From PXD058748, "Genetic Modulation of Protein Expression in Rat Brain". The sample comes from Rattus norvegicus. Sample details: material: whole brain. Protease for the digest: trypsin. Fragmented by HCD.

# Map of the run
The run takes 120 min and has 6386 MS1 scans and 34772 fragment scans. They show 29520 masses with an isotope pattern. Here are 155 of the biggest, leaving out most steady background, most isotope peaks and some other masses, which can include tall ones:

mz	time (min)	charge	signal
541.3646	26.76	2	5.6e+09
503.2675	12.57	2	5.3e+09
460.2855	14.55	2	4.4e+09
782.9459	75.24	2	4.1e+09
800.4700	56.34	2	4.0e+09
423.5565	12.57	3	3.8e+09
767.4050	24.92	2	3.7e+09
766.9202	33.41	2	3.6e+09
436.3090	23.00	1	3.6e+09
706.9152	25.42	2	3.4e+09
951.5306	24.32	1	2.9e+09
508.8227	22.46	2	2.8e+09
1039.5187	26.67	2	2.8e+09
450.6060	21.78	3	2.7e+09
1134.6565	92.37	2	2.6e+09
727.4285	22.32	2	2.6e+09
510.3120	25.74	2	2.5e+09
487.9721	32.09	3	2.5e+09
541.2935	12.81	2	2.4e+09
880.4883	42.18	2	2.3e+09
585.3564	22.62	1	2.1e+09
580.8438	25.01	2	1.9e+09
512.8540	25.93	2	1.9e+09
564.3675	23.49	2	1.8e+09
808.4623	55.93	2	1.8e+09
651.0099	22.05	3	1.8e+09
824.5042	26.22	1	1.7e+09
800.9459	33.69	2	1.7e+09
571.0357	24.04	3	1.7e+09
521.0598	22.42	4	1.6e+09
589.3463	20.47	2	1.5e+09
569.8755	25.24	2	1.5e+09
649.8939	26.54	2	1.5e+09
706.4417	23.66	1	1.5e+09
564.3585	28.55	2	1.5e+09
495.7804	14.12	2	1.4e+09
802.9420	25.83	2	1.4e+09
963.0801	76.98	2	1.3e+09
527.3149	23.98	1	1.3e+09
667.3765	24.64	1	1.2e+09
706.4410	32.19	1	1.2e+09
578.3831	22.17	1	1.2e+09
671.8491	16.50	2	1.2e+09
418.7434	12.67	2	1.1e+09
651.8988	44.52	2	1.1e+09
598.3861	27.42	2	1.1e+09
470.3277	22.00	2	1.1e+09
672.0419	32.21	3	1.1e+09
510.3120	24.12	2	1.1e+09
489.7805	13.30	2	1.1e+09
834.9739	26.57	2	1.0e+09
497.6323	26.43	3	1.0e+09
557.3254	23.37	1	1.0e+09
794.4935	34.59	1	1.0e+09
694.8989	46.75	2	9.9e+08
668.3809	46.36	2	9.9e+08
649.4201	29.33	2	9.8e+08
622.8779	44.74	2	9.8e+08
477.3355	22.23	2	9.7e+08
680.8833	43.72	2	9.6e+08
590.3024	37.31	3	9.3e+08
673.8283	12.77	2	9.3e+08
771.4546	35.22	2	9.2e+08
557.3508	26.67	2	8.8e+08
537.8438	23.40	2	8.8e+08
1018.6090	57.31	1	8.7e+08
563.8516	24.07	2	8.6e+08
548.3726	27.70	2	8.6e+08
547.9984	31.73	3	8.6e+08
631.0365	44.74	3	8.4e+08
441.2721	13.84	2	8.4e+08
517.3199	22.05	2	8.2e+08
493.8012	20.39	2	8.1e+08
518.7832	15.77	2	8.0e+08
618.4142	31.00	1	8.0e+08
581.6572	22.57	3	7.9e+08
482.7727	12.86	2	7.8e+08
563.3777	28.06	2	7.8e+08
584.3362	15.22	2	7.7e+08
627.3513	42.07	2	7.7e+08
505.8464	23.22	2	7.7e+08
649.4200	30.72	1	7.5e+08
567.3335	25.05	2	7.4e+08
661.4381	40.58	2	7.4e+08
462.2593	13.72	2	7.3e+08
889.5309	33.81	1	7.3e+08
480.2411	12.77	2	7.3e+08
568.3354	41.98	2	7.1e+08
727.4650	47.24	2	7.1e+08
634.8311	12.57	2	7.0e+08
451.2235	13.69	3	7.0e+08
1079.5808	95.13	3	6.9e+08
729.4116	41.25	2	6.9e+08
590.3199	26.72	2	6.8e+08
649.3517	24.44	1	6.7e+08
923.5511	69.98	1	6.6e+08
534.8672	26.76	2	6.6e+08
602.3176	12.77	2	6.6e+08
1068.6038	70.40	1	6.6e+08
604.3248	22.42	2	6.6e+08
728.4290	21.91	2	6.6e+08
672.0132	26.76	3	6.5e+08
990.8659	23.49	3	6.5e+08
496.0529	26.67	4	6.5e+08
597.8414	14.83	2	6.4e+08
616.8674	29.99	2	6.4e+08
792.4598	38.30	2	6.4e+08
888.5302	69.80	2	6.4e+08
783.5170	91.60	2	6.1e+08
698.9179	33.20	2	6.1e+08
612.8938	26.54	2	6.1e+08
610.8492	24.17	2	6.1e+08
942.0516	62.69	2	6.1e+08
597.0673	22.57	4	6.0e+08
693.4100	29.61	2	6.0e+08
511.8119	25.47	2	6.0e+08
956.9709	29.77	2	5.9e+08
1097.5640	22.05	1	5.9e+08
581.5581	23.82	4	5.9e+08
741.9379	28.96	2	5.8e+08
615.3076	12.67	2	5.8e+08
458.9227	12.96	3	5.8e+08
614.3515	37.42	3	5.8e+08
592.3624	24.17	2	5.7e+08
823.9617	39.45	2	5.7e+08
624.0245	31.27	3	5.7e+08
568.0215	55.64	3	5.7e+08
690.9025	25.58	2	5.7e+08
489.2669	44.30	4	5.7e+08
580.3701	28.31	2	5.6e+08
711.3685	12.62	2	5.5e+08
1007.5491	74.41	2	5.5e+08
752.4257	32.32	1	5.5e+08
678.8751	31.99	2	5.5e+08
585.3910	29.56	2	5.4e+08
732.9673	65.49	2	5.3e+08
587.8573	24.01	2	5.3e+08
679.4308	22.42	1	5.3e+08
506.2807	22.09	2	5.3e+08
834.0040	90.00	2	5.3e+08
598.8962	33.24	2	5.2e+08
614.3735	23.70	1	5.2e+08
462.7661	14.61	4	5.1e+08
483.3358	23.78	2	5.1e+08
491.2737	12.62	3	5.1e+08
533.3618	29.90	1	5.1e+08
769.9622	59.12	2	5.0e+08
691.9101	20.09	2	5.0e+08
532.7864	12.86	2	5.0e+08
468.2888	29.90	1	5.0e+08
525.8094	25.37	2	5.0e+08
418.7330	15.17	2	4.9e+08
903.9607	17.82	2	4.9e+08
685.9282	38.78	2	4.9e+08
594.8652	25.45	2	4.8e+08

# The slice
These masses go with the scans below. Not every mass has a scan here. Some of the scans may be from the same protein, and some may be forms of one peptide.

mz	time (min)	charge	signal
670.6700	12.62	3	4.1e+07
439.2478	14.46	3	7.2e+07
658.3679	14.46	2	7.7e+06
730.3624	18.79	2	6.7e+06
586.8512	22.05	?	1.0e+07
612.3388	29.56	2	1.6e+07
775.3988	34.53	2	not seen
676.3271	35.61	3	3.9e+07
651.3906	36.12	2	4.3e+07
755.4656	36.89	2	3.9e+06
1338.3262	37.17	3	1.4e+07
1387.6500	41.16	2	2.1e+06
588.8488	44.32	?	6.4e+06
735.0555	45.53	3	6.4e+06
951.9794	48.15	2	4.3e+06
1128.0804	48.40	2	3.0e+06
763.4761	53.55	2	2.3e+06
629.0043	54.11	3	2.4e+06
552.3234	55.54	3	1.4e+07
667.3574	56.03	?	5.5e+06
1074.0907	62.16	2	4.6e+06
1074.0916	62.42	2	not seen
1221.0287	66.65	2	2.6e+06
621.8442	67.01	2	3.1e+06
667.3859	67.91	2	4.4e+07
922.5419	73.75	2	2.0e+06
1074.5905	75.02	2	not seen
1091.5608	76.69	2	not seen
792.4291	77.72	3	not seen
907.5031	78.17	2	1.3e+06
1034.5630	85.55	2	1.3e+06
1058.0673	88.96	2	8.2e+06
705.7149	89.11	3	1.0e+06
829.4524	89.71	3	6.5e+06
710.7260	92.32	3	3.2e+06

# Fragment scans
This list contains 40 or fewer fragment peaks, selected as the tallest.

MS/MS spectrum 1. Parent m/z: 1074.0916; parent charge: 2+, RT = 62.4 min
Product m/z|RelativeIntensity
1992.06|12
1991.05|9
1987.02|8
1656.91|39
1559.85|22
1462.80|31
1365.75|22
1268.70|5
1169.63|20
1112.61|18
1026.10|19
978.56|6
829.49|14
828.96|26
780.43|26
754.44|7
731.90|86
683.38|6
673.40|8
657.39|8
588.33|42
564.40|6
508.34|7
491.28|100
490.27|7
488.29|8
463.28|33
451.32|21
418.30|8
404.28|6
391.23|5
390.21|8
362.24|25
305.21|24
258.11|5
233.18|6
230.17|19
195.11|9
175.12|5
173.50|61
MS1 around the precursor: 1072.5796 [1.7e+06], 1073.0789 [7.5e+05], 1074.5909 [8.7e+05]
Peptide: (tmtpro)-GEPPPPVGPGEGVGLLGTGR
Est. probability: 99%
From: Mitogen-activated protein kinase kinase kinase 12 (Map3k12, Q63796)
Matched peaks: y1 +R = 175.12; y4 +GTG = 390.21; y7 +GLL = 673.40; y9 +GV = 829.49; y12 +PGE = 1112.61; y13 +G = 1169.63; y14 +V = 1268.70; y15 +P = 1365.75; y15++ = 683.38; y16 +P = 1462.80; y16++ = 731.90; y17 +P = 1559.85; y17++ = 780.43; y18 +P = 1656.91; y18++ = 828.96; b1 +(tmtpro)-G = 362.24; b2 +E = 491.28; b3 +P = 588.33; b7 = 978.56; a2 = 463.28; PP internal = 195.11; PPPV internal = 391.23; PPPPV internal = 488.29; tag ion = 305.21

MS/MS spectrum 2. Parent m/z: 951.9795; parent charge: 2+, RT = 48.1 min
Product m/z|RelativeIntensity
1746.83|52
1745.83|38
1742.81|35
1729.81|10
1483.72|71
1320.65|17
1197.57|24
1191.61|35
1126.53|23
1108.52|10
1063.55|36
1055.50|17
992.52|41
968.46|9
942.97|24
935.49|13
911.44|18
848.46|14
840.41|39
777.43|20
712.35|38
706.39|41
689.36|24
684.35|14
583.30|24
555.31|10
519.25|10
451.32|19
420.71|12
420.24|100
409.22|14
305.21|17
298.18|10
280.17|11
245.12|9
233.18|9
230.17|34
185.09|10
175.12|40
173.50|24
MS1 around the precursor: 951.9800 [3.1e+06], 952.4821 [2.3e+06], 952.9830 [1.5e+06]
Peptide: (tmtpro)-DYEQAGSAAPSIFSR
Est. probability: 99%
From: Musculoskeletal embryonic nuclear protein 1 (Mustn1, Q80XX4)
Matched peaks: y1 +R = 175.12; y3 +FS = 409.22; y6 +PSI = 706.39; y7 +A = 777.43; y8 +A = 848.46; y9 +S = 935.49; y10 +G = 992.52; y11 +A = 1063.55; y12 +Q = 1191.61; y13 +E = 1320.65; y14 +Y = 1483.72; b1 +(tmtpro)-D = 420.24; b2 +Y = 583.30; b3 +E = 712.35; b4 +Q = 840.41; b5 +A = 911.44; b6 +G = 968.46; b7 +S = 1055.50; b8 +A = 1126.53; b9 +A = 1197.57; y2-NH3 = 245.12; y6-NH3 = 689.36; b8-H2O = 1108.52; a2 = 555.31; a3 = 684.35; prec-H2O++ = 942.97; PS internal = 185.09; PSI-H2O internal = 280.17; PSI internal = 298.18; tag ion = 305.21

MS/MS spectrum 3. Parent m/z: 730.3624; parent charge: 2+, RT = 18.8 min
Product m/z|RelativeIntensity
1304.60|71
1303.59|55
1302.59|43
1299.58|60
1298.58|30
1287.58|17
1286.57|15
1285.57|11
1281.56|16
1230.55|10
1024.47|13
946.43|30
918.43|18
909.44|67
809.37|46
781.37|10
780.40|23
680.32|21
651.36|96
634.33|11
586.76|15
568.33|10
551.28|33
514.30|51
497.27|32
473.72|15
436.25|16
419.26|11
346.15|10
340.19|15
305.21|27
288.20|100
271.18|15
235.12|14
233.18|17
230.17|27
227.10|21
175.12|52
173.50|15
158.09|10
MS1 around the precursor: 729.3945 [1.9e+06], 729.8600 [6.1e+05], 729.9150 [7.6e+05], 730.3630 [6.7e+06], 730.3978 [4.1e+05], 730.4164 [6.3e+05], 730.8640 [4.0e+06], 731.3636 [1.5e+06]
Peptide: (tmtpro)-MDEEHPELR
Est. probability: 99%
From: Secernin-1 (Scrn1, Q6AY84)
Matched peaks: y1 +R = 175.12; y2 +L = 288.20; y4 +PE = 514.30; y5 +H = 651.36; y6 +E = 780.40; y7 +E = 909.44; y8 +D = 1024.47; b1 +(tmtpro)-M = 436.25; b2 +D = 551.28; b3 +E = 680.32; b4 +E = 809.37; b5 +H = 946.43; b5++ = 473.72; b7++ +PE = 586.76; y1-NH3 = 158.09; y2-NH3 = 271.18; y4-NH3 = 497.27; y5-NH3 = 634.33; a4 = 781.37; a5 = 918.43; PE internal = 227.10; HP internal = 235.12; PEL internal = 340.19; tag ion = 305.21

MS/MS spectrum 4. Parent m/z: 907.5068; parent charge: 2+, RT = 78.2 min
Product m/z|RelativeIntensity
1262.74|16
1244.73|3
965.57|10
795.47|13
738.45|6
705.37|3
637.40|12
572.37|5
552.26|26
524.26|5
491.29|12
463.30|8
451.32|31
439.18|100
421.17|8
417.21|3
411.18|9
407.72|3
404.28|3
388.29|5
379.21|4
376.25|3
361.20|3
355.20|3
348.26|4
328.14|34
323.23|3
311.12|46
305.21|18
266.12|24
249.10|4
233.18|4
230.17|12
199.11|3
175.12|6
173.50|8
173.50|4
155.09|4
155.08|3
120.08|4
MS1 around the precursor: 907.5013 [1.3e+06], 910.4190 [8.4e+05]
Peptide: (ac)-MHQIPTVGLGTWK(tmtpro)
Est. probability: 85%
Close rivals: another sequence or form, probability 15%
From: 1,5-anhydro-D-fructose reductase (Akr1e2, Q5U1Y4)
Matched peaks: y1 +K(tmtpro) = 451.32; y2 +W = 637.40; y3 +T = 738.45; y4 +G = 795.47; y6 +GL = 965.57; y9 +PTV = 1262.74; b2 +(ac)-MH = 311.12; b3 +Q = 439.18; b4 +I = 552.26; y9-H2O = 1244.73; b3-H2O = 421.17; a3 = 411.18; a4 = 524.26; PT internal = 199.11; HQ internal = 266.12; PTVG internal = 355.20; HQI internal = 379.21; tag ion = 305.21

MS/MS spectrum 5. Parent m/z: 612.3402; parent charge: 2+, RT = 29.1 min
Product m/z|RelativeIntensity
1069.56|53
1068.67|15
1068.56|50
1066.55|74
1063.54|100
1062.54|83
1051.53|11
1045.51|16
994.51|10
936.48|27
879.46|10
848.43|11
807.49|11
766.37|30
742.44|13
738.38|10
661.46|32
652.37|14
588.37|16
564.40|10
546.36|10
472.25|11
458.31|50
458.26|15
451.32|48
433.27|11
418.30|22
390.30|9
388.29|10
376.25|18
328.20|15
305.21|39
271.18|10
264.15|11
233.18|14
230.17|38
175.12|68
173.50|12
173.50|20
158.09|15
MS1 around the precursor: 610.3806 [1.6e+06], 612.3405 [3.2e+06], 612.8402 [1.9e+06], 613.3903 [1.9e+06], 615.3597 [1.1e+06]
Peptide: (tmtpro)-AC(cam)TELGIR
Est. probability: 99%
From: Pyruvate carboxylase, mitochondrial (Pc, P52873)
Matched peaks: y1 +R = 175.12; y4 +LGI = 458.31; y7 +C(cam)TE = 848.43; b1 +(tmtpro)-A = 376.25; b4 +C(cam)TE = 766.37; b5 +L = 879.46; b6 +G = 936.48; y1-NH3 = 158.09; y2-NH3 = 271.18; y3-NH3 = 328.20; a4 = 738.38; tag ion = 305.21

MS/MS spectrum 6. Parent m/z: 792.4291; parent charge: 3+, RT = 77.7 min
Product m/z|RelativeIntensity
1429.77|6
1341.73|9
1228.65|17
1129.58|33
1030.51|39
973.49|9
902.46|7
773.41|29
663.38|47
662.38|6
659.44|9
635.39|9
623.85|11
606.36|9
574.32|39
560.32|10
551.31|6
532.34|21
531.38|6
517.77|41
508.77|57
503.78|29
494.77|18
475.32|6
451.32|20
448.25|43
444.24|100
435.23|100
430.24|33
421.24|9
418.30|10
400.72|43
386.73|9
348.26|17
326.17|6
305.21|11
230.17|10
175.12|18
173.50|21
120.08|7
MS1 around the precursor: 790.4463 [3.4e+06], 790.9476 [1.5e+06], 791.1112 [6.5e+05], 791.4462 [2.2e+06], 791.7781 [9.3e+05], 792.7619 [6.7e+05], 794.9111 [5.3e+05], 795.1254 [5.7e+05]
Peptide: (tmtpro)-AVGMHSFLVVGAEPLDSSVR
Est. probability: 99%
From: Haloacid dehalogenase-like hydrolase domain-containing protein 3 (Hdhd3, A6J7V3)
Matched peaks: y1 +R = 175.12; y4 +SSV = 448.25; y7 +PLD = 773.41; y8 +E = 902.46; y9 +A = 973.49; y10 +G = 1030.51; y11 +V = 1129.58; y12 +V = 1228.65; y13 +L = 1341.73; b2 +(tmtpro)-AV = 475.32; b3 +G = 532.34; b4 +M = 663.38; b5++ +H = 400.72; b6++ +S = 444.24; b7++ +F = 517.77; b8++ +L = 574.32; b9++ +V = 623.85; y4-H2O = 430.24; b6-H2O++ = 435.23; b7-H2O++ = 508.77; a1 = 348.26; a4 = 635.39; PLD internal = 326.17; immonium F = 120.08; tag ion = 305.21

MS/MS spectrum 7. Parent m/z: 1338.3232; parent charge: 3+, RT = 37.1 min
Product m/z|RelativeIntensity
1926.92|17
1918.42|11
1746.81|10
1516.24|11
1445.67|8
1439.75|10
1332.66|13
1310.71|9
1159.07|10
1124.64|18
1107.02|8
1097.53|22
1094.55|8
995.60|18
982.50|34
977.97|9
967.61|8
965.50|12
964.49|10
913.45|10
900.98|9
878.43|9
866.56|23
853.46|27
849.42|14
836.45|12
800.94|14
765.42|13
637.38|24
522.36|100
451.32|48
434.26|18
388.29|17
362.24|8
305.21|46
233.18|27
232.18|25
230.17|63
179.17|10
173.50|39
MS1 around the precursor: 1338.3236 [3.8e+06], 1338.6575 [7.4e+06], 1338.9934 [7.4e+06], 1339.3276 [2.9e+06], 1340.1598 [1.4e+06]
Peptide: (tmtpro)-EK(tmtpro)EEGEEEEGAEEEEAAK(tmtpro)DESEDAK(tmtpro)
Est. probability: 99%
From: Neurofilament light polypeptide (Nefl, P19527)
Matched peaks: y1 +K(tmtpro) = 451.32; y2 +A = 522.36; y3 +D = 637.38; y5 +SE = 853.46; y6 +E = 982.50; y7 +D = 1097.53; y8++ +K(tmtpro) = 765.42; y9++ +A = 800.94; y10++ +A = 836.45; y11++ +E = 900.98; y12++ +E = 965.50; y14++ +EE = 1094.55; b1 +(tmtpro)-E = 434.26; b2 +K(tmtpro) = 866.56; b3 +E = 995.60; b4 +E = 1124.64; b6 +GE = 1310.71; b7 +E = 1439.75; b9++ +EE = 849.42; b11++ +GA = 913.45; b12++ +E = 977.97; b14++ +EE = 1107.02; b19++ = 1516.24; y6-H2O = 964.49; a3 = 967.61; prec-NH3+++ = 1332.66; tag ion = 305.21

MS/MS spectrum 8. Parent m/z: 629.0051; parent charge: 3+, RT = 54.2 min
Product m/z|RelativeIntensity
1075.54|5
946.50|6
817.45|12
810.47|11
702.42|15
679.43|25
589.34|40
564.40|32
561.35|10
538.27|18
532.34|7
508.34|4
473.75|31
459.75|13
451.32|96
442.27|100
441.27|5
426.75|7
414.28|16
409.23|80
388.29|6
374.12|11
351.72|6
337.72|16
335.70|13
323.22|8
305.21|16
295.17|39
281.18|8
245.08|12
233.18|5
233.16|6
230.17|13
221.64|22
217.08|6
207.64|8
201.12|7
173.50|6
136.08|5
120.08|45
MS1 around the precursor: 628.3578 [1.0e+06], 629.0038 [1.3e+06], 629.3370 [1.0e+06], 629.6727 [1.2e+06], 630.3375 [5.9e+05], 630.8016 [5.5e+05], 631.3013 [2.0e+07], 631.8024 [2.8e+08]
Peptide: (tmtpro)-HFIDEEMDIK(tmtpro)
Est. probability: 99%
From: ubiquitinyl hydrolase 1 (Otub2, A0A8I6G7I8)
Matched peaks: y1 +K(tmtpro) = 451.32; y2 +I = 564.40; y3 +D = 679.43; y4 +M = 810.47; b1 +(tmtpro)-H = 442.27; b1++ = 221.64; b2 +F = 589.34; b2++ = 295.17; b3 +I = 702.42; b3++ = 351.72; b4 +D = 817.45; b4++ = 409.23; b5 +E = 946.50; b5++ = 473.75; b6 +E = 1075.54; b6++ = 538.27; a1 = 414.28; a2 = 561.35; DE-CO internal = 217.08; DE internal = 245.08; DEE internal = 374.12; immonium F = 120.08; tag ion = 305.21

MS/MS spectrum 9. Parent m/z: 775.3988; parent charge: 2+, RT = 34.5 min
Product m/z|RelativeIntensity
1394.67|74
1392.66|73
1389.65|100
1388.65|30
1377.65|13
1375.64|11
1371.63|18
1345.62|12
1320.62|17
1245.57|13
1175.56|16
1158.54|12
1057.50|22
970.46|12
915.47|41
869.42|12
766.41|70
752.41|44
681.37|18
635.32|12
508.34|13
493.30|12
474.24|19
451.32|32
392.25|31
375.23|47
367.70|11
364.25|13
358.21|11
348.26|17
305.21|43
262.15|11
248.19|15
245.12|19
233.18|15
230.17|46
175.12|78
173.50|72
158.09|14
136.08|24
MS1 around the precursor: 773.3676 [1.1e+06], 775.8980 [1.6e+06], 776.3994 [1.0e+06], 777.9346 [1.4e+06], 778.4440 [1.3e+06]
Peptide: (tmtpro)-STSTAYMELSR
Est. probability: 99%
From: Ig-like domain-containing protein (A0ABK0L975)
Matched peaks: y1 +R = 175.12; y2 +S = 262.15; y3 +L = 375.23; y5 +ME = 635.32; y7 +AY = 869.42; y8 +T = 970.46; y9 +S = 1057.50; y10 +T = 1158.54; b1 +(tmtpro)-S = 392.25; b2 +T = 493.30; b4 +ST = 681.37; b5 +A = 752.41; b6 +Y = 915.47; b8 +ME = 1175.56; y1-NH3 = 158.09; y2-NH3 = 245.12; y3-NH3 = 358.21; a1 = 364.25; immonium Y = 136.08; tag ion = 305.21

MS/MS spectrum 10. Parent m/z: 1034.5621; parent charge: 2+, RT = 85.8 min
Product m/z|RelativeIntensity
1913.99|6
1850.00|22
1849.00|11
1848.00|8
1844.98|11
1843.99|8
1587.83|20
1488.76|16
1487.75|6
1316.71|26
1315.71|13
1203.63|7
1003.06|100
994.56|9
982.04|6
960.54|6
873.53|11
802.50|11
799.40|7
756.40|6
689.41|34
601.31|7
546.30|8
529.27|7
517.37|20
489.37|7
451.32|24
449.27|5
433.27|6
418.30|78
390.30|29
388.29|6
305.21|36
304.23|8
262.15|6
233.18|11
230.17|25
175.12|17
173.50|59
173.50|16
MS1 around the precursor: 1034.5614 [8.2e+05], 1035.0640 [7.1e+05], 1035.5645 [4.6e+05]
Peptide: (tmtpro)-IVGDLAQFM(ox)VQNGLSR
Est. probability: 99%
From: Pyruvate carboxylase, mitochondrial (Pc, P52873)
Matched peaks: y1 +R = 175.12; y2 +S = 262.15; y5 +NGL = 546.30; b1 +(tmtpro)-I = 418.30; b2 +V = 517.37; b4 +GD = 689.41; b5 +L = 802.50; b6 +A = 873.53; y5-NH3 = 529.27; y7-NH3 = 756.40; y12-CH4SO = 1315.71; y14-CH4SO = 1487.75; a1 = 390.30; a2 = 489.37; tag ion = 305.21

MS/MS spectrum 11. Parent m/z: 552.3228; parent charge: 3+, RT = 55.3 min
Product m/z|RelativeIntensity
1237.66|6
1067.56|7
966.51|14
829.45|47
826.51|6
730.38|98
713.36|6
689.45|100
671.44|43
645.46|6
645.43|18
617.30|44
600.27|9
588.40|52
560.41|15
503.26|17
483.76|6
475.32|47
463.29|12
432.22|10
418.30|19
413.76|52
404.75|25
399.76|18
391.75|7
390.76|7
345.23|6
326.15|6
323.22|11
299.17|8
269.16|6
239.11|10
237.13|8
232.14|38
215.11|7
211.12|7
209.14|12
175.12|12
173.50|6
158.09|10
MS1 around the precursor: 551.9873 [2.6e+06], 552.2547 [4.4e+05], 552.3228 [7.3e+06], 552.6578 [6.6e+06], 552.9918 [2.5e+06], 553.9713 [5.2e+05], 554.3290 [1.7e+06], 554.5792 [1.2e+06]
Peptide: (tmtpro)-LGITHVLNAAEGR
Est. probability: 99%
From: Dual specificity protein phosphatase (Dusp3, A0ABK0LDS2)
Matched peaks: y1 +R = 175.12; y2 +G = 232.14; y4 +AE = 432.22; y5 +A = 503.26; y6 +N = 617.30; y7 +L = 730.38; y8 +V = 829.45; y9 +H = 966.51; y9++ = 483.76; y10 +T = 1067.56; y12 +GI = 1237.66; b1 +(tmtpro)-L = 418.30; b2 +G = 475.32; b3 +I = 588.40; b4 +T = 689.45; b5 +H = 826.51; b5++ = 413.76; b6++ +V = 463.29; y1-NH3 = 158.09; y2-NH3 = 215.11; y6-NH3 = 600.27; y7-NH3 = 713.36; b4-H2O = 671.44; b5-H2O++ = 404.75; a3 = 560.41; HV-CO internal = 209.14; TH-CO internal = 211.12; HV internal = 237.13; TH internal = 239.11; LNA internal = 299.17

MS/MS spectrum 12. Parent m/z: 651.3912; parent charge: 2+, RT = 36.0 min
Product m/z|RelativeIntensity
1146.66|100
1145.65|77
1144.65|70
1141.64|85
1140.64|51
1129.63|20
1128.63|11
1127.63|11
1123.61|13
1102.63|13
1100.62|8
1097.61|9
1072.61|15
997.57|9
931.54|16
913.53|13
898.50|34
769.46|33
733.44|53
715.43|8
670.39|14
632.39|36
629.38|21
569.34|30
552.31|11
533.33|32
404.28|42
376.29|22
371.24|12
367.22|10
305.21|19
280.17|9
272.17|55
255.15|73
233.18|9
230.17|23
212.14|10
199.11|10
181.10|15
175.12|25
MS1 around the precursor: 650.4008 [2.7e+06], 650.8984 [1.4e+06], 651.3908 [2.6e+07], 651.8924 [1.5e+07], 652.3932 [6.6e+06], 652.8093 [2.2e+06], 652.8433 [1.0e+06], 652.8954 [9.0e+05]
Peptide: (tmtpro)-VEVTPTVPR
Est. probability: 99%
From: Hyccin PI4KA lipid kinase complex subunit 2 (Hycc2, A0ABK0LQQ4)
Matched peaks: y1 +R = 175.12; y2 +P = 272.17; y3 +V = 371.24; y5 +PT = 569.34; y6 +T = 670.39; y7 +V = 769.46; y8 +E = 898.50; b1 +(tmtpro)-V = 404.28; b2 +E = 533.33; b3 +V = 632.39; b4 +T = 733.44; b6 +PT = 931.54; y2-NH3 = 255.15; y5-NH3 = 552.31; b4-H2O = 715.43; b6-H2O = 913.53; a1 = 376.29; TP-H2O internal = 181.10; TP internal = 199.11; tag ion = 305.21

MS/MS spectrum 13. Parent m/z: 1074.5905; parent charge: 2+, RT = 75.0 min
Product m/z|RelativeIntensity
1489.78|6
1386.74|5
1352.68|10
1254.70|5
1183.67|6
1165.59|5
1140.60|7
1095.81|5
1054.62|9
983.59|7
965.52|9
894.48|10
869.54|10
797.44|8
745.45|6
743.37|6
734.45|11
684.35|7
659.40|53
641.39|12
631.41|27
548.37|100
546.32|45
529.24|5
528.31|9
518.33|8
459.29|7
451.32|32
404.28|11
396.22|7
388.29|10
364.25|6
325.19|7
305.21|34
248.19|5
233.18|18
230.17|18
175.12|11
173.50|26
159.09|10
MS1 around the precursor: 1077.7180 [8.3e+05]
Peptide: (tmtpro)-PGSLPLNAEAC(cam)WPK(tmtpro)
Est. probability: 99%
From: Hydroxymethylglutaryl-CoA synthase, cytoplasmic (Hmgcs1, P17425)
Matched peaks: y1 +K(tmtpro) = 451.32; y2 +P = 548.37; y3 +W = 734.45; y4 +C(cam) = 894.48; y5 +A = 965.52; y7 +AE = 1165.59; y10 +PLN = 1489.78; b2 +(tmtpro)-PG = 459.29; b3 +S = 546.32; b4 +L = 659.40; b6 +PL = 869.54; b7 +N = 983.59; b8 +A = 1054.62; b9 +E = 1183.67; b10 +A = 1254.70; b3-H2O = 528.31; b4-H2O = 641.39; a3 = 518.33; a4 = 631.41; PLN internal = 325.19; PLNA internal = 396.22; immonium W = 159.09; tag ion = 305.21

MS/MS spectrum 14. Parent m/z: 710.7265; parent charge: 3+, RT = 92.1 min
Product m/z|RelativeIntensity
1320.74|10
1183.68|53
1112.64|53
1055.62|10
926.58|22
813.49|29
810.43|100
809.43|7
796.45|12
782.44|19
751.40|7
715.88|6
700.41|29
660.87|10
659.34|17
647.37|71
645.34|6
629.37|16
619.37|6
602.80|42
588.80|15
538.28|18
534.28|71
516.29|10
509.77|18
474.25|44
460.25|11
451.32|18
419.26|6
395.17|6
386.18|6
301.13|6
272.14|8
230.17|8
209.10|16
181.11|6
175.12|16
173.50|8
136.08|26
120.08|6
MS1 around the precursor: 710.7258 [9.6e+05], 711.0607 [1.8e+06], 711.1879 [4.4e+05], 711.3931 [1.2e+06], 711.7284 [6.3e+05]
Peptide: (tmtpro)-NDLYHAGELLALLNNR
Est. probability: 99%
From: Acid-sensing ion channel 1 (Asic1, P55926)
Matched peaks: y1 +R = 175.12; y4 +LNN = 516.29; y5 +L = 629.37; y6 +A = 700.41; y7 +L = 813.49; y8 +L = 926.58; y9 +E = 1055.62; y10 +G = 1112.64; y11 +A = 1183.68; y12 +H = 1320.74; y12++ = 660.87; b1 +(tmtpro)-N = 419.26; b2 +D = 534.28; b3 +L = 647.37; b4 +Y = 810.43; b5++ +H = 474.25; b6++ +A = 509.77; b7++ +G = 538.28; b8++ +E = 602.80; b9++ +L = 659.34; b10++ +L = 715.88; b11++ +A = 751.40; y2-NH3 = 272.14; y3-NH3 = 386.18; a3 = 619.37; a4 = 782.44; HA-CO internal = 181.11; HA internal = 209.10; YH internal = 301.13; HAGE internal = 395.17; immonium Y = 136.08

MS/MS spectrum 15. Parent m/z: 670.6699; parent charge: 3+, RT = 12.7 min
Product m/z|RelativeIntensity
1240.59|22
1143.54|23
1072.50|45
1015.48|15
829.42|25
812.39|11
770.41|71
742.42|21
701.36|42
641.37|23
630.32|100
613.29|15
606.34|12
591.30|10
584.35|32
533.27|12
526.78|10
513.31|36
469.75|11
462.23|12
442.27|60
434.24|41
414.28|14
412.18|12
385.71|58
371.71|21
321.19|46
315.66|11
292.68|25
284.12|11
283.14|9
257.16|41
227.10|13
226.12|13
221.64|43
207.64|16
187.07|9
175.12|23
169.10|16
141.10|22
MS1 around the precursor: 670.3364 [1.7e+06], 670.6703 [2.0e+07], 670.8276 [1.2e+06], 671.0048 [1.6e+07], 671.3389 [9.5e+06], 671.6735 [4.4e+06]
Peptide: (tmtpro)-HAAGEPAGGEQAPASAER
Est. probability: 99%
From: APC membrane recruitment protein 2 (Amer2, A0A0G2JWK6)
Matched peaks: y1 +R = 175.12; y4 +SAE = 462.23; y5 +A = 533.27; y6 +P = 630.32; y6++ = 315.66; y7 +A = 701.36; y8 +Q = 829.42; y10 +GE = 1015.48; y11 +G = 1072.50; y12 +A = 1143.54; y13 +P = 1240.59; b1 +(tmtpro)-H = 442.27; b1++ = 221.64; b2 +A = 513.31; b2++ = 257.16; b3 +A = 584.35; b3++ = 292.68; b4 +G = 641.37; b4++ = 321.19; b5 +E = 770.41; b5++ = 385.71; b6++ +P = 434.24; b7++ +A = 469.75; b9++ +GG = 526.78; b10++ +E = 591.30; y6-NH3 = 613.29; y8-NH3 = 812.39; a1 = 414.28; a5 = 742.42; PA-CO internal = 141.10; PA internal = 169.10; GE internal = 187.07; PAG internal = 226.12; EP internal = 227.10; PAGG internal = 283.14; GEP internal = 284.12; PAGGE internal = 412.18

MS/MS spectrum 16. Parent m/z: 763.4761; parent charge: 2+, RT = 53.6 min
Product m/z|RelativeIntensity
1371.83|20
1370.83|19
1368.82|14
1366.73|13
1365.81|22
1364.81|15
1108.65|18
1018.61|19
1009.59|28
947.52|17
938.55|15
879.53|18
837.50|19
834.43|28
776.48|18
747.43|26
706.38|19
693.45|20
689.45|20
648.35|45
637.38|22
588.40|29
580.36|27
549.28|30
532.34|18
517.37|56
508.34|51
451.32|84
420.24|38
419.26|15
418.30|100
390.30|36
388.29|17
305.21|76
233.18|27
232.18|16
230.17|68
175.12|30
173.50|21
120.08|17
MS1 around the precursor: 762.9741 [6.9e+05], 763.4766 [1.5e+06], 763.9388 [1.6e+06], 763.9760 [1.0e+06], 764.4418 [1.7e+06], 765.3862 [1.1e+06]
Peptide: (tmtpro)-LVATSLEGK(tmtpro)
Est. probability: 99%
From: Dynein axonemal assembly factor 10 (Dnaaf10, A0ABK0LB32)
Matched peaks: y1 +K(tmtpro) = 451.32; y2 +G = 508.34; y3 +E = 637.38; y5 +SL = 837.50; y5++ = 419.26; y6 +T = 938.55; y7 +A = 1009.59; y8 +V = 1108.65; b1 +(tmtpro)-L = 418.30; b2 +V = 517.37; b3 +A = 588.40; b4 +T = 689.45; b5 +S = 776.48; b7 +LE = 1018.61; a1 = 390.30; tag ion = 305.21

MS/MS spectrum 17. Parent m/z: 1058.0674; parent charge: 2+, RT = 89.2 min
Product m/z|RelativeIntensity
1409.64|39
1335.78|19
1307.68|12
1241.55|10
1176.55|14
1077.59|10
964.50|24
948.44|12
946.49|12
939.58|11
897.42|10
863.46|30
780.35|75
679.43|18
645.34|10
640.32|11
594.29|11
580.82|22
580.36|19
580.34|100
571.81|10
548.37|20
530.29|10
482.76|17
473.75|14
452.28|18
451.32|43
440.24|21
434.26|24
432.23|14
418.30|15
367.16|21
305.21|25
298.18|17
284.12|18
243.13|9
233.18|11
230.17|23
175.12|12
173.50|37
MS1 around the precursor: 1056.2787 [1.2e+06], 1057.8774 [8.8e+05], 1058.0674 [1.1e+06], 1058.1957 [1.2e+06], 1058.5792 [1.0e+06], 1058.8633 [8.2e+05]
Peptide: (tmtpro)-EC(cam)ADPALDFLVEK(tmtpro)
Est. probability: 99%
From: Acid-sensing ion channel 1 (Asic1, P55926)
Matched peaks: y1 +K(tmtpro) = 451.32; y2 +E = 580.36; y3 +V = 679.43; y5 +FL = 939.58; y9 = 1335.78; b1 +(tmtpro)-E = 434.26; b2 +C(cam) = 594.29; b4 +AD = 780.35; b6 +PA = 948.44; b8 +LD = 1176.55; ADP internal = 284.12; tag ion = 305.21
Likely also present: (tmtpro)-FQPGETLTEILETPATNEQEAEHQR [z=3] - y1 = 175.12; y3 = 440.24; b2 = 580.34; y5 = 640.32; b5 = 863.46; y7 = 897.42; b6 = 964.50; b7 = 1077.59; y10 = 1241.55; b9 = 1307.68; y12 = 1409.64

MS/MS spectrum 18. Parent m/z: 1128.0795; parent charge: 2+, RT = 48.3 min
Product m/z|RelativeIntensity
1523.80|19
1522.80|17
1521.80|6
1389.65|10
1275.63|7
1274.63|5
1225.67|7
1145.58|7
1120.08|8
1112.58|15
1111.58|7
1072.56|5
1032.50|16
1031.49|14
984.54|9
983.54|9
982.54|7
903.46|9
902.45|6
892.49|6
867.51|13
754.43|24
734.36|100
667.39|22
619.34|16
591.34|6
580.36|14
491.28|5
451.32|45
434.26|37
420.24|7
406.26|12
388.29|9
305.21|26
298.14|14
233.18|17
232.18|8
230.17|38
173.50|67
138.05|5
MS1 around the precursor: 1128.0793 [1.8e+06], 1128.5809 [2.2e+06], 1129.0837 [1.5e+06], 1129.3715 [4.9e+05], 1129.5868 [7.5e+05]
Peptide: (tmtpro)-EGQDPAEIEDLSSEK(tmtpro)
Est. probability: 99%
From: Cytoplasmic 60S subunit biogenesis factor ZNF622 (Znf622, Q7TM96)
Matched peaks: y1 +K(tmtpro) = 451.32; y2 +E = 580.36; y3 +S = 667.39; y4 +S = 754.43; y5 +L = 867.51; y6 +D = 982.54; y7 +E = 1111.58; y11 = 1521.80; b1 +(tmtpro)-E = 434.26; b2 +G = 491.28; b3 +Q = 619.34; b4 +D = 734.36; b6 +PA = 902.45; b7 +E = 1031.49; a1 = 406.26; a3 = 591.34; PAE internal = 298.14; tag ion = 305.21; b7 M+1 = 1032.50

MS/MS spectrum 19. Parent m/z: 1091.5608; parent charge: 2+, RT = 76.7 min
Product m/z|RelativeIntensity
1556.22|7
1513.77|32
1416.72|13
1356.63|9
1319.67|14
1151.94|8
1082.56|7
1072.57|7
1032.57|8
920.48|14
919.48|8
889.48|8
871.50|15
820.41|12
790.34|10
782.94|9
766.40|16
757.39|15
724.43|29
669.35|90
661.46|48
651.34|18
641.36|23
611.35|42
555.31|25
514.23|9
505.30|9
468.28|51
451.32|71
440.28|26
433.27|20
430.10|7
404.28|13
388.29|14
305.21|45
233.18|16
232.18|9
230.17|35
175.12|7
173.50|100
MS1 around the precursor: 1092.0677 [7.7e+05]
Peptide: (tmtpro)-YSNPPSMTEFLC(cam)K(tmtpro)
Est. probability: 99%
From: 1-acylglycerol-3-phosphate O-acyltransferase 5 (Agpat5, A0ABK0M2Y8)
Matched peaks: y1 +K(tmtpro) = 451.32; y2 +C(cam) = 611.35; y3 +L = 724.43; y4 +F = 871.50; y8 = 1319.67; y9 +P = 1416.72; y10 +P = 1513.77; y10++ = 757.39; b1 +(tmtpro)-Y = 468.28; b2 +S = 555.31; b3 +N = 669.35; b4 +P = 766.40; b3-H2O = 651.34; a1 = 440.28; a3 = 641.36; prec-H2O++ = 1082.56; PPSMT internal = 514.23; tag ion = 305.21

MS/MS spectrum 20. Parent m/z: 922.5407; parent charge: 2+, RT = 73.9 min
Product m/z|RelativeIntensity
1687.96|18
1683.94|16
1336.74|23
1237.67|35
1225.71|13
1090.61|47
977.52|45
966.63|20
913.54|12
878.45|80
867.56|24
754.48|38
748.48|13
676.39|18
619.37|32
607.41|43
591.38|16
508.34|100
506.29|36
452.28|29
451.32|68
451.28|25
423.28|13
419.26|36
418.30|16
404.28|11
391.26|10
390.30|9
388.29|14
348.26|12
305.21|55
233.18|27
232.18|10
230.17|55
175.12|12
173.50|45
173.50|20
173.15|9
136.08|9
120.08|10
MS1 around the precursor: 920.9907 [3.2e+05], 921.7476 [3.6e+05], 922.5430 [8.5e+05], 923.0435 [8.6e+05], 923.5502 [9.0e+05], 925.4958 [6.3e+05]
Peptide: (tmtpro)-NSLGSDVLFVGK(tmtpro)
Est. probability: 99%
From: 5'-3' exoribonuclease (Xrn2, A6K799)
Matched peaks: y1 +K(tmtpro) = 451.32; y2 +G = 508.34; y3 +V = 607.41; y4 +F = 754.48; y5 +L = 867.56; y6 +V = 966.63; y9 +GSD = 1225.71; b1 +(tmtpro)-N = 419.26; b2 +S = 506.29; b3 +L = 619.37; b4 +G = 676.39; b6 +SD = 878.45; b7 +V = 977.52; b8 +L = 1090.61; b9 +F = 1237.67; b10 +V = 1336.74; a1 = 391.26; a3 = 591.38; prec-H2O++ = 913.54; immonium F = 120.08; tag ion = 305.21

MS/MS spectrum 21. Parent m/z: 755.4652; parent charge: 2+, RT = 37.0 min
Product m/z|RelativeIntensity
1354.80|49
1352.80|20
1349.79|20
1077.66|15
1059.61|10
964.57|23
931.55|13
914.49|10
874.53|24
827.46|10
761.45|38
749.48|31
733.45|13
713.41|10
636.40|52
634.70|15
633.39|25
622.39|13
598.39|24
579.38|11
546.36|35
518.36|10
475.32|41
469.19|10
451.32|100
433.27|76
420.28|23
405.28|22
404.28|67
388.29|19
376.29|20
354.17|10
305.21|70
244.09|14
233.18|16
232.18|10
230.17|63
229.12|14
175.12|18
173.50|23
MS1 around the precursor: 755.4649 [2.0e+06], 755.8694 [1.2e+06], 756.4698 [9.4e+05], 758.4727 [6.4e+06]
Peptide: (tmtpro)-QLSQLGQK(tmtpro)
Est. probability: 99%
From: Sec1 family domain-containing protein 1 (Scfd1, Q62991)
Matched peaks: y1 +K(tmtpro) = 451.32; y2 +Q = 579.38; y3 +G = 636.40; y4 +L = 749.48; y6 +SQ = 964.57; y7 +L = 1077.66; b1 +(tmtpro)-Q = 433.27; b2 +L = 546.36; b3 +S = 633.39; b4 +Q = 761.45; b5 +L = 874.53; b6 +G = 931.55; b7 +Q = 1059.61; a1 = 405.28; a2 = 518.36; a4 = 733.45; tag ion = 305.21

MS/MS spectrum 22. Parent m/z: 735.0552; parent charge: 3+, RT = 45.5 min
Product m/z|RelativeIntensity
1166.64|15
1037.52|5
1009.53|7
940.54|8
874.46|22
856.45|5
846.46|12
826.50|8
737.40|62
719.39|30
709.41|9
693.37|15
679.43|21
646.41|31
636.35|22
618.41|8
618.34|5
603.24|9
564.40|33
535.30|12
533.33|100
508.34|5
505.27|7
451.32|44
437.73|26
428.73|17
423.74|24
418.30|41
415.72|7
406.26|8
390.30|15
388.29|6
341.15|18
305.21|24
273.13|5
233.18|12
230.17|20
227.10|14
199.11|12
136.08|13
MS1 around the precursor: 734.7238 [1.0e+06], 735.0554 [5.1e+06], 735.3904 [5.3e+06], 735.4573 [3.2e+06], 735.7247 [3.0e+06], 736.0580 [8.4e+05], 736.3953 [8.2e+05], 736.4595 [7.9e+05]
Peptide: (tmtpro)-TETTHYPENFDLK(tmtpro)
Est. probability: 99%
From: DNA topoisomerase (Top3b, D4A9Z2)
Matched peaks: y1 +K(tmtpro) = 451.32; y2 +L = 564.40; y3 +D = 679.43; y4 +F = 826.50; y5 +N = 940.54; y7 +PE = 1166.64; b1 +(tmtpro)-T = 406.26; b2 +E = 535.30; b3 +T = 636.35; b4 +T = 737.40; b5 +H = 874.46; b5++ = 437.73; b6 +Y = 1037.52; b3-H2O = 618.34; b4-H2O = 719.39; b5-H2O = 856.45; b5-H2O++ = 428.73; a4 = 709.41; a5 = 846.46; a6 = 1009.53; PE-CO internal = 199.11; PE internal = 227.10; PEN internal = 341.15; PENFD internal = 603.24; immonium Y = 136.08; tag ion = 305.21

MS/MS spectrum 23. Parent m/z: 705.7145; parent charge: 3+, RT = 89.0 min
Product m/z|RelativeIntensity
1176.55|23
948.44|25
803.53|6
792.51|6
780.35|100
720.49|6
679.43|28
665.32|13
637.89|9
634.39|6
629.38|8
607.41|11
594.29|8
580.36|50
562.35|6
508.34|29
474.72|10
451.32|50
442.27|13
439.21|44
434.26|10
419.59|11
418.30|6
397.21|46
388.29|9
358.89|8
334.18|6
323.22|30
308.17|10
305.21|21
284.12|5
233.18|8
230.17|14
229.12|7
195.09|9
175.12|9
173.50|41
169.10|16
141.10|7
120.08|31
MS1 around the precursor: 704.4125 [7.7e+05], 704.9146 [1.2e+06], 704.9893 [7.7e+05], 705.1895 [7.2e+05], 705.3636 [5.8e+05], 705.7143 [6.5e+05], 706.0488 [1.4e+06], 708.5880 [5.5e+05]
The same neutral mass as scan 17, in a different charge state and at about the same time. Recurring here: that scan's b1, b2, b4, b6, b8, y1, y2 and y3.
Peptide: (tmtpro)-EC(cam)ADPALDFLVEK(tmtpro)
Est. probability: 99%
From: Acid-sensing ion channel 1 (Asic1, P55926)
Matched peaks: y1 +K(tmtpro) = 451.32; y2 +E = 580.36; y3 +V = 679.43; y4 +L = 792.51; b1 +(tmtpro)-E = 434.26; b2 +C(cam) = 594.29; b3 +A = 665.32; b4 +D = 780.35; b6 +PA = 948.44; b8 +LD = 1176.55; y2-H2O = 562.35; PA-CO internal = 141.10; PA internal = 169.10; LD internal = 229.12; ADP internal = 284.12; DPAL internal = 397.21; immonium F = 120.08; tag ion = 305.21

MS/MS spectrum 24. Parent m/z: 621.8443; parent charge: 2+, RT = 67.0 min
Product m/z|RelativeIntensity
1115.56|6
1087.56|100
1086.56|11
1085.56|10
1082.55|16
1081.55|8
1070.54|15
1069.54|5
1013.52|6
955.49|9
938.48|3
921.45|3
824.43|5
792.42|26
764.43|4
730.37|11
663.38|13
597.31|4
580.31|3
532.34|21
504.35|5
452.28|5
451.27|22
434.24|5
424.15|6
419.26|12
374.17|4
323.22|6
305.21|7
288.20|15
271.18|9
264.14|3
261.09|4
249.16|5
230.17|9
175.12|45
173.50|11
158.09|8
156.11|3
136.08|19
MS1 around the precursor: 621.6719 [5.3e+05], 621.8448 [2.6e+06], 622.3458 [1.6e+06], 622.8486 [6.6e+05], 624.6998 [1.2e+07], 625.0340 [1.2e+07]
Peptide: (tmtpro)-NIMEYLR
Est. probability: 99%
From: Fibrinogen alpha chain (Fga, P06399)
Matched peaks: y1 +R = 175.12; y2 +L = 288.20; y3 +Y = 451.27; y4 +E = 580.31; y6 +IM = 824.43; b1 +(tmtpro)-N = 419.26; b2 +I = 532.34; b3 +M = 663.38; b4 +E = 792.42; b5 +Y = 955.49; y1-NH3 = 158.09; y2-NH3 = 271.18; y3-NH3 = 434.24; a2 = 504.35; a4 = 764.43; ME internal = 261.09; IME internal = 374.17; MEY internal = 424.15; immonium Y = 136.08; tag ion = 305.21

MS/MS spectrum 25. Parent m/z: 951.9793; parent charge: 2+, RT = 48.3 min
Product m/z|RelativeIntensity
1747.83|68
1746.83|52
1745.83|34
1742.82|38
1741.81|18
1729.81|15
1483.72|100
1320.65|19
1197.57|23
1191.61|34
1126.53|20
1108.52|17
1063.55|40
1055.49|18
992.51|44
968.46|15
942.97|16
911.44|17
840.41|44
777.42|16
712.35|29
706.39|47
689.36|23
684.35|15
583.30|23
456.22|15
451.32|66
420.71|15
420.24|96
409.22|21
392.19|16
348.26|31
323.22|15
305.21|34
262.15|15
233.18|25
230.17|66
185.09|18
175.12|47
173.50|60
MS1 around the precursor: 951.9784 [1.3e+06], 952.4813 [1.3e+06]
The same precursor as scan 2 and at about the same time. The peaks in common include that scan's y3, y6, y7, y10, y11, y12, y13 and y14.
Peptide: (tmtpro)-DYEQAGSAAPSIFSR
Est. probability: 99%
From: Musculoskeletal embryonic nuclear protein 1 (Mustn1, Q80XX4)
Matched peaks: y1 +R = 175.12; y2 +S = 262.15; y3 +F = 409.22; y6 +PSI = 706.39; y7 +A = 777.42; y10 +GSA = 992.51; y11 +A = 1063.55; y12 +Q = 1191.61; y13 +E = 1320.65; y14 +Y = 1483.72; b1 +(tmtpro)-D = 420.24; b2 +Y = 583.30; b3 +E = 712.35; b4 +Q = 840.41; b5 +A = 911.44; b6 +G = 968.46; b7 +S = 1055.49; b8 +A = 1126.53; b9 +A = 1197.57; y3-NH3 = 392.19; y6-NH3 = 689.36; b8-H2O = 1108.52; a3 = 684.35; prec-H2O++ = 942.97; PS internal = 185.09; tag ion = 305.21

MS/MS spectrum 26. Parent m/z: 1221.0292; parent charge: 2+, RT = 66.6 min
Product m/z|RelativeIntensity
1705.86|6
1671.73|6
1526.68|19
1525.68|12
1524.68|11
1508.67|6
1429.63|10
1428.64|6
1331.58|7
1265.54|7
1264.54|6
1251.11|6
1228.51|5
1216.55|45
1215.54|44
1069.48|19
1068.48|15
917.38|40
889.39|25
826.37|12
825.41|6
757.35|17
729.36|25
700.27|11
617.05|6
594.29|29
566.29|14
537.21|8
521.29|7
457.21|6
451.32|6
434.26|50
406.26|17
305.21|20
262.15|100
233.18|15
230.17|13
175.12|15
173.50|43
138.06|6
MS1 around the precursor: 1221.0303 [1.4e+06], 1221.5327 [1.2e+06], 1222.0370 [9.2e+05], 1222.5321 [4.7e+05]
Peptide: (tmtpro)-EC(cam)YC(cam)PPDFPSALYC(cam)DSR
Est. probability: 99%
From: Prolargin (Prelp, Q9EQP5)
Matched peaks: y1 +R = 175.12; y2 +S = 262.15; y4 +C(cam)D = 537.21; y5 +Y = 700.27; y9 = 1068.48; y10 +F = 1215.54; y13 +PPD = 1524.68; b1 +(tmtpro)-E = 434.26; b2 +C(cam) = 594.29; b3 +Y = 757.35; b4 +C(cam) = 917.38; a1 = 406.26; a2 = 566.29; a3 = 729.36; a4 = 889.39; PPDF internal = 457.21; tag ion = 305.21; y9 M+1 = 1069.48; y10 M+1 = 1216.55; y13 M+1 = 1525.68; y13 M+2 = 1526.68

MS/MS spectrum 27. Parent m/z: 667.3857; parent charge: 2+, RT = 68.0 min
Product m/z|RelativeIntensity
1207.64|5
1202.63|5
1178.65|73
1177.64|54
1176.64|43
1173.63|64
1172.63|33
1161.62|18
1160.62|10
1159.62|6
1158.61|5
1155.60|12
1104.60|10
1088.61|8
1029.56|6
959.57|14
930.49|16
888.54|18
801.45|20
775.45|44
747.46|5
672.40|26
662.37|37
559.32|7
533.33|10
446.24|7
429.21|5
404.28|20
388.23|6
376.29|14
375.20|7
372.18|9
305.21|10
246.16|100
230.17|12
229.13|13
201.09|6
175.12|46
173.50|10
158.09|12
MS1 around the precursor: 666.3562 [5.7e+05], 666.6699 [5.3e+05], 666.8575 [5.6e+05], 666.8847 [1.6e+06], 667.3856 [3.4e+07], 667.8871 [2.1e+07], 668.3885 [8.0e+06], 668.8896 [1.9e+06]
Peptide: (tmtpro)-VEELLAEAR
Est. probability: 99%
From: Galactokinase (Galk1, A0A8I6ARU6)
Matched peaks: y1 +R = 175.12; y2 +A = 246.16; y3 +E = 375.20; y4 +A = 446.24; y5 +L = 559.32; y6 +L = 672.40; y7 +E = 801.45; y8 +E = 930.49; b1 +(tmtpro)-V = 404.28; b2 +E = 533.33; b3 +E = 662.37; b4 +L = 775.45; b5 +L = 888.54; b6 +A = 959.57; b7 +E = 1088.61; y1-NH3 = 158.09; y2-NH3 = 229.13; y4-NH3 = 429.21; a1 = 376.29; a4 = 747.46; AE internal = 201.09; EEL internal = 372.18; tag ion = 305.21

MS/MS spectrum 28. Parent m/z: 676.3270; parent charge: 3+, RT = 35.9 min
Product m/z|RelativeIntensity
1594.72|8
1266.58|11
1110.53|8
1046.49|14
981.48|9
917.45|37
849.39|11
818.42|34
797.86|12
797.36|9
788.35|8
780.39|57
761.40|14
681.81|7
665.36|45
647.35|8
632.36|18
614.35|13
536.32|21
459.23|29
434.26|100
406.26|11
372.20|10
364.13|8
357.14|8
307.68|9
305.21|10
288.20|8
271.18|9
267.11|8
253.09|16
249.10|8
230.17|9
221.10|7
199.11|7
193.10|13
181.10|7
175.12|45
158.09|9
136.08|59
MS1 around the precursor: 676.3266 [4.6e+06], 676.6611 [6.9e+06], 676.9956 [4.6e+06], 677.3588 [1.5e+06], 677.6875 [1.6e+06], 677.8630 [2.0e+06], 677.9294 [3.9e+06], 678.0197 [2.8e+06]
Peptide: (tmtpro)-EPTEGYEHDETFLR
Est. probability: 99%
From: Multifunctional methyltransferase subunit TRM112-like protein (Trmt112, B2RYS9)
Matched peaks: y1 +R = 175.12; y2 +L = 288.20; y4 +TF = 536.32; y5 +E = 665.36; y6 +D = 780.39; y7 +H = 917.45; y7++ = 459.23; y8 +E = 1046.49; y10 +GY = 1266.58; y13++ +PTE = 797.36; b1 +(tmtpro)-E = 434.26; b3 +PT = 632.36; b4 +E = 761.40; b5 +G = 818.42; b6 +Y = 981.48; b7 +E = 1110.53; b9++ +HD = 681.81; y1-NH3 = 158.09; y2-NH3 = 271.18; y5-H2O = 647.35; y13-H2O++ = 788.35; b3-H2O = 614.35; a1 = 406.26; PT-H2O internal = 181.10; PT internal = 199.11; EH-H2O internal = 249.10; HD internal = 253.09; EH internal = 267.11; immonium Y = 136.08; tag ion = 305.21; y13++ M+1 = 797.86

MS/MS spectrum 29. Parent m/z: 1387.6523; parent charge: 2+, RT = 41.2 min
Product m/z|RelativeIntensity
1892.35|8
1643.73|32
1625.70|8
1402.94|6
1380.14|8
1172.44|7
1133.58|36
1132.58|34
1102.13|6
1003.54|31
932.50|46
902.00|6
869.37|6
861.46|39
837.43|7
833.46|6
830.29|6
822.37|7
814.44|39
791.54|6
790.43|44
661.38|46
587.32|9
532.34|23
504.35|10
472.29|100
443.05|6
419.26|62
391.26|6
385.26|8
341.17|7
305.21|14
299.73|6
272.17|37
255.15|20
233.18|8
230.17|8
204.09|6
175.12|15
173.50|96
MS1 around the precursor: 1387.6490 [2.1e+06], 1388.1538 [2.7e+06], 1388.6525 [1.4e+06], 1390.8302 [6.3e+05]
Peptide: (tmtpro)-NLEEAAAEPGGGGGGGGC(cam)DQVDSIPR
Est. probability: 99%
From: Inner nuclear membrane protein Man1 (Lemd3, A0A8I6GK62)
Matched peaks: y1 +R = 175.12; y2 +P = 272.17; y3 +I = 385.26; y4 +S = 472.29; y5 +D = 587.32; y7 +QV = 814.44; b1 +(tmtpro)-N = 419.26; b2 +L = 532.34; b3 +E = 661.38; b4 +E = 790.43; b5 +A = 861.46; b6 +A = 932.50; b7 +A = 1003.54; b8 +E = 1132.58; y2-NH3 = 255.15; y18-NH3 = 1625.70; a1 = 391.26; a2 = 504.35; a5 = 833.46; tag ion = 305.21; b8 M+1 = 1133.58

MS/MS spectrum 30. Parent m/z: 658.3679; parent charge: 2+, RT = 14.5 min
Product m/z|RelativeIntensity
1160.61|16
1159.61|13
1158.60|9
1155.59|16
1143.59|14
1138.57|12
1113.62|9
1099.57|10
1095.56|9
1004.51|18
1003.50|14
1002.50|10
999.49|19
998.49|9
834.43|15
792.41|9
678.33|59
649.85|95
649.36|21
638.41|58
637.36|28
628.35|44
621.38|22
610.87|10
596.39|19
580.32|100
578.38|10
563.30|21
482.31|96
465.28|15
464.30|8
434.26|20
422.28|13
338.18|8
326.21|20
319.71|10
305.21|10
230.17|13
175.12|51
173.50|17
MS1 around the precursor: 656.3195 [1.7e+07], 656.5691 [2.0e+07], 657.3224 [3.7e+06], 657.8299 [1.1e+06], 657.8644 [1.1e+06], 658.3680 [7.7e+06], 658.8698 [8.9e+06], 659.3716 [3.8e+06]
Peptide: (tmtpro)-EEDRPPLR
Est. probability: 95%
From: Coatomer subunit beta (Copb1, P23514)
Matched peaks: y1 +R = 175.12; y4 +PPL = 482.31; y5 +R = 638.41; y5++ = 319.71; b1 +(tmtpro)-E = 434.26; b2 +E = 563.30; b3 +D = 678.33; b4 +R = 834.43; y4-H2O = 464.30; y4-NH3 = 465.28; y5-NH3 = 621.38; prec-H2O++ = 649.36; prec-NH3++ = 649.85; tag ion = 305.21

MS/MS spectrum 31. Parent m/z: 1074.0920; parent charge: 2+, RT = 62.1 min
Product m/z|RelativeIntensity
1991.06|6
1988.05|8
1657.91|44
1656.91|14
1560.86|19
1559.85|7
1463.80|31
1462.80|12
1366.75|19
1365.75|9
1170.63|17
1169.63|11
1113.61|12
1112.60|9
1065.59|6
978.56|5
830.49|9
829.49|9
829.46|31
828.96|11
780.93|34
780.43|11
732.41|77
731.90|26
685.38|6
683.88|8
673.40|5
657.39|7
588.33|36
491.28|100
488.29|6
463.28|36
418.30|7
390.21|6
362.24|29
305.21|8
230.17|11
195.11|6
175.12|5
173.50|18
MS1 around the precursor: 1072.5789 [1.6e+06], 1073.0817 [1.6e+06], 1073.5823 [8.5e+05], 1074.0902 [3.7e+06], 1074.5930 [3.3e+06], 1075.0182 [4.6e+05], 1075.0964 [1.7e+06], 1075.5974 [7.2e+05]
The same precursor as scan 1 and at about the same time. The peaks in common include scan 1's y13, y15, y16, y16++, y17, y17++, y18 and y18++.
Peptide: (tmtpro)-GEPPPPVGPGEGVGLLGTGR
Est. probability: 99%
From: Mitogen-activated protein kinase kinase kinase 12 (Map3k12, Q63796)
Matched peaks: y1 +R = 175.12; y4 +GTG = 390.21; y7 +GLL = 673.40; y9 +GV = 829.49; y12 +PGE = 1112.60; y13 +G = 1169.63; y15 +PV = 1365.75; y16 +P = 1462.80; y16++ = 731.90; y17 +P = 1559.85; y17++ = 780.43; y18 +P = 1656.91; y18++ = 828.96; b1 +(tmtpro)-G = 362.24; b2 +E = 491.28; b3 +P = 588.33; b4 +P = 685.38; b7 +PPV = 978.56; a2 = 463.28; a4 = 657.39; prec-NH3++ = 1065.59; PP internal = 195.11; PPPPV internal = 488.29; tag ion = 305.21; y9 M+1 = 830.49; y12 M+1 = 1113.61

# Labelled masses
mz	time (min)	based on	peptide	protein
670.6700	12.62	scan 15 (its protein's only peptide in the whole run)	(tmtpro)-HAAGEPAGGEQAPASAER	Amer2 (rests on one peptide)
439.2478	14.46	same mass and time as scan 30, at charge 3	(tmtpro)-EEDRPPLR	Copb1
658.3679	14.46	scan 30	(tmtpro)-EEDRPPLR	Copb1
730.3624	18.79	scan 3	(tmtpro)-MDEEHPELR	Scrn1
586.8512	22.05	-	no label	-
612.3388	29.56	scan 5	(tmtpro)-AC(cam)TELGIR	Pc
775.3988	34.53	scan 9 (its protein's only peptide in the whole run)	(tmtpro)-STSTAYMELSR	Ig-like domain-containing protein (A0ABK0L975) (rests on one peptide)
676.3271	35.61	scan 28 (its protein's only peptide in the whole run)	(tmtpro)-EPTEGYEHDETFLR	Trmt112 (rests on one peptide)
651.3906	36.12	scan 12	(tmtpro)-VEVTPTVPR	Hycc2
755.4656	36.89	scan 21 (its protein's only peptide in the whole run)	(tmtpro)-QLSQLGQK(tmtpro)	Scfd1 (rests on one peptide)
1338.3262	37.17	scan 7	(tmtpro)-EK(tmtpro)EEGEEEEGAEEEEAAK(tmtpro)DESEDAK(tmtpro)	Nefl
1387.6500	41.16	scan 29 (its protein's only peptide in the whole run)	(tmtpro)-NLEEAAAEPGGGGGGGGC(cam)DQVDSIPR	Lemd3 (rests on one peptide)
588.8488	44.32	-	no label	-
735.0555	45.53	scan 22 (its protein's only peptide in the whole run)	(tmtpro)-TETTHYPENFDLK(tmtpro)	Top3b (rests on one peptide)
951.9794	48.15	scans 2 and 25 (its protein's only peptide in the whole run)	(tmtpro)-DYEQAGSAAPSIFSR	Mustn1 (rests on one peptide)
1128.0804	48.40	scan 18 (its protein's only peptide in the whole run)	(tmtpro)-EGQDPAEIEDLSSEK(tmtpro)	Znf622 (rests on one peptide)
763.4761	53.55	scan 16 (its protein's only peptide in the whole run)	(tmtpro)-LVATSLEGK(tmtpro)	Dnaaf10 (rests on one peptide)
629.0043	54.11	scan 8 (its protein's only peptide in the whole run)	(tmtpro)-HFIDEEMDIK(tmtpro)	Otub2 (rests on one peptide)
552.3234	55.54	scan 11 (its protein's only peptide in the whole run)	(tmtpro)-LGITHVLNAAEGR	Dusp3 (rests on one peptide)
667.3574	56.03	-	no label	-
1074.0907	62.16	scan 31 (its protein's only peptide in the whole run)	(tmtpro)-GEPPPPVGPGEGVGLLGTGR	Map3k12 (rests on one peptide)
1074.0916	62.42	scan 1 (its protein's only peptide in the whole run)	(tmtpro)-GEPPPPVGPGEGVGLLGTGR	Map3k12 (rests on one peptide)
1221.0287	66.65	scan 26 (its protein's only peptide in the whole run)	(tmtpro)-EC(cam)YC(cam)PPDFPSALYC(cam)DSR	Prelp (rests on one peptide)
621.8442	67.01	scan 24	(tmtpro)-NIMEYLR	Fga
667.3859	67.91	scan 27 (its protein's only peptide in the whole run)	(tmtpro)-VEELLAEAR	Galk1 (rests on one peptide)
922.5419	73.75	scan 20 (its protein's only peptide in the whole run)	(tmtpro)-NSLGSDVLFVGK(tmtpro)	Xrn2 (rests on one peptide)
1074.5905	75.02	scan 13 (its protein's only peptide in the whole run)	(tmtpro)-PGSLPLNAEAC(cam)WPK(tmtpro)	Hmgcs1 (rests on one peptide)
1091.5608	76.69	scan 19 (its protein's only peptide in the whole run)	(tmtpro)-YSNPPSMTEFLC(cam)K(tmtpro)	Agpat5 (rests on one peptide)
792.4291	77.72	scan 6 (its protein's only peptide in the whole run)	(tmtpro)-AVGMHSFLVVGAEPLDSSVR	Hdhd3 (rests on one peptide)
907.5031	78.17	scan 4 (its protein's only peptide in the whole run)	(ac)-MHQIPTVGLGTWK(tmtpro)	Akr1e2 (rests on one peptide)
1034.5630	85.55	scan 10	(tmtpro)-IVGDLAQFM(ox)VQNGLSR	Pc
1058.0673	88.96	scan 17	(tmtpro)-EC(cam)ADPALDFLVEK(tmtpro)	Asic1
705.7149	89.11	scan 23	(tmtpro)-EC(cam)ADPALDFLVEK(tmtpro)	Asic1
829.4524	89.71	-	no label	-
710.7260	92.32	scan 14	(tmtpro)-NDLYHAGELLALLNNR	Asic1

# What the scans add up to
- Scans 5 and 10: 2 peptides of Pyruvate carboxylase, mitochondrial (Pc, P52873). These scans cover residues 55-62 and 913-928 of its 1178 residues.
- Scans 14, 17 and 23: 2 peptides of Acid-sensing ion channel 1 (Asic1, P55926). These scans cover residues 106-121 and 342-354 of its 526 residues.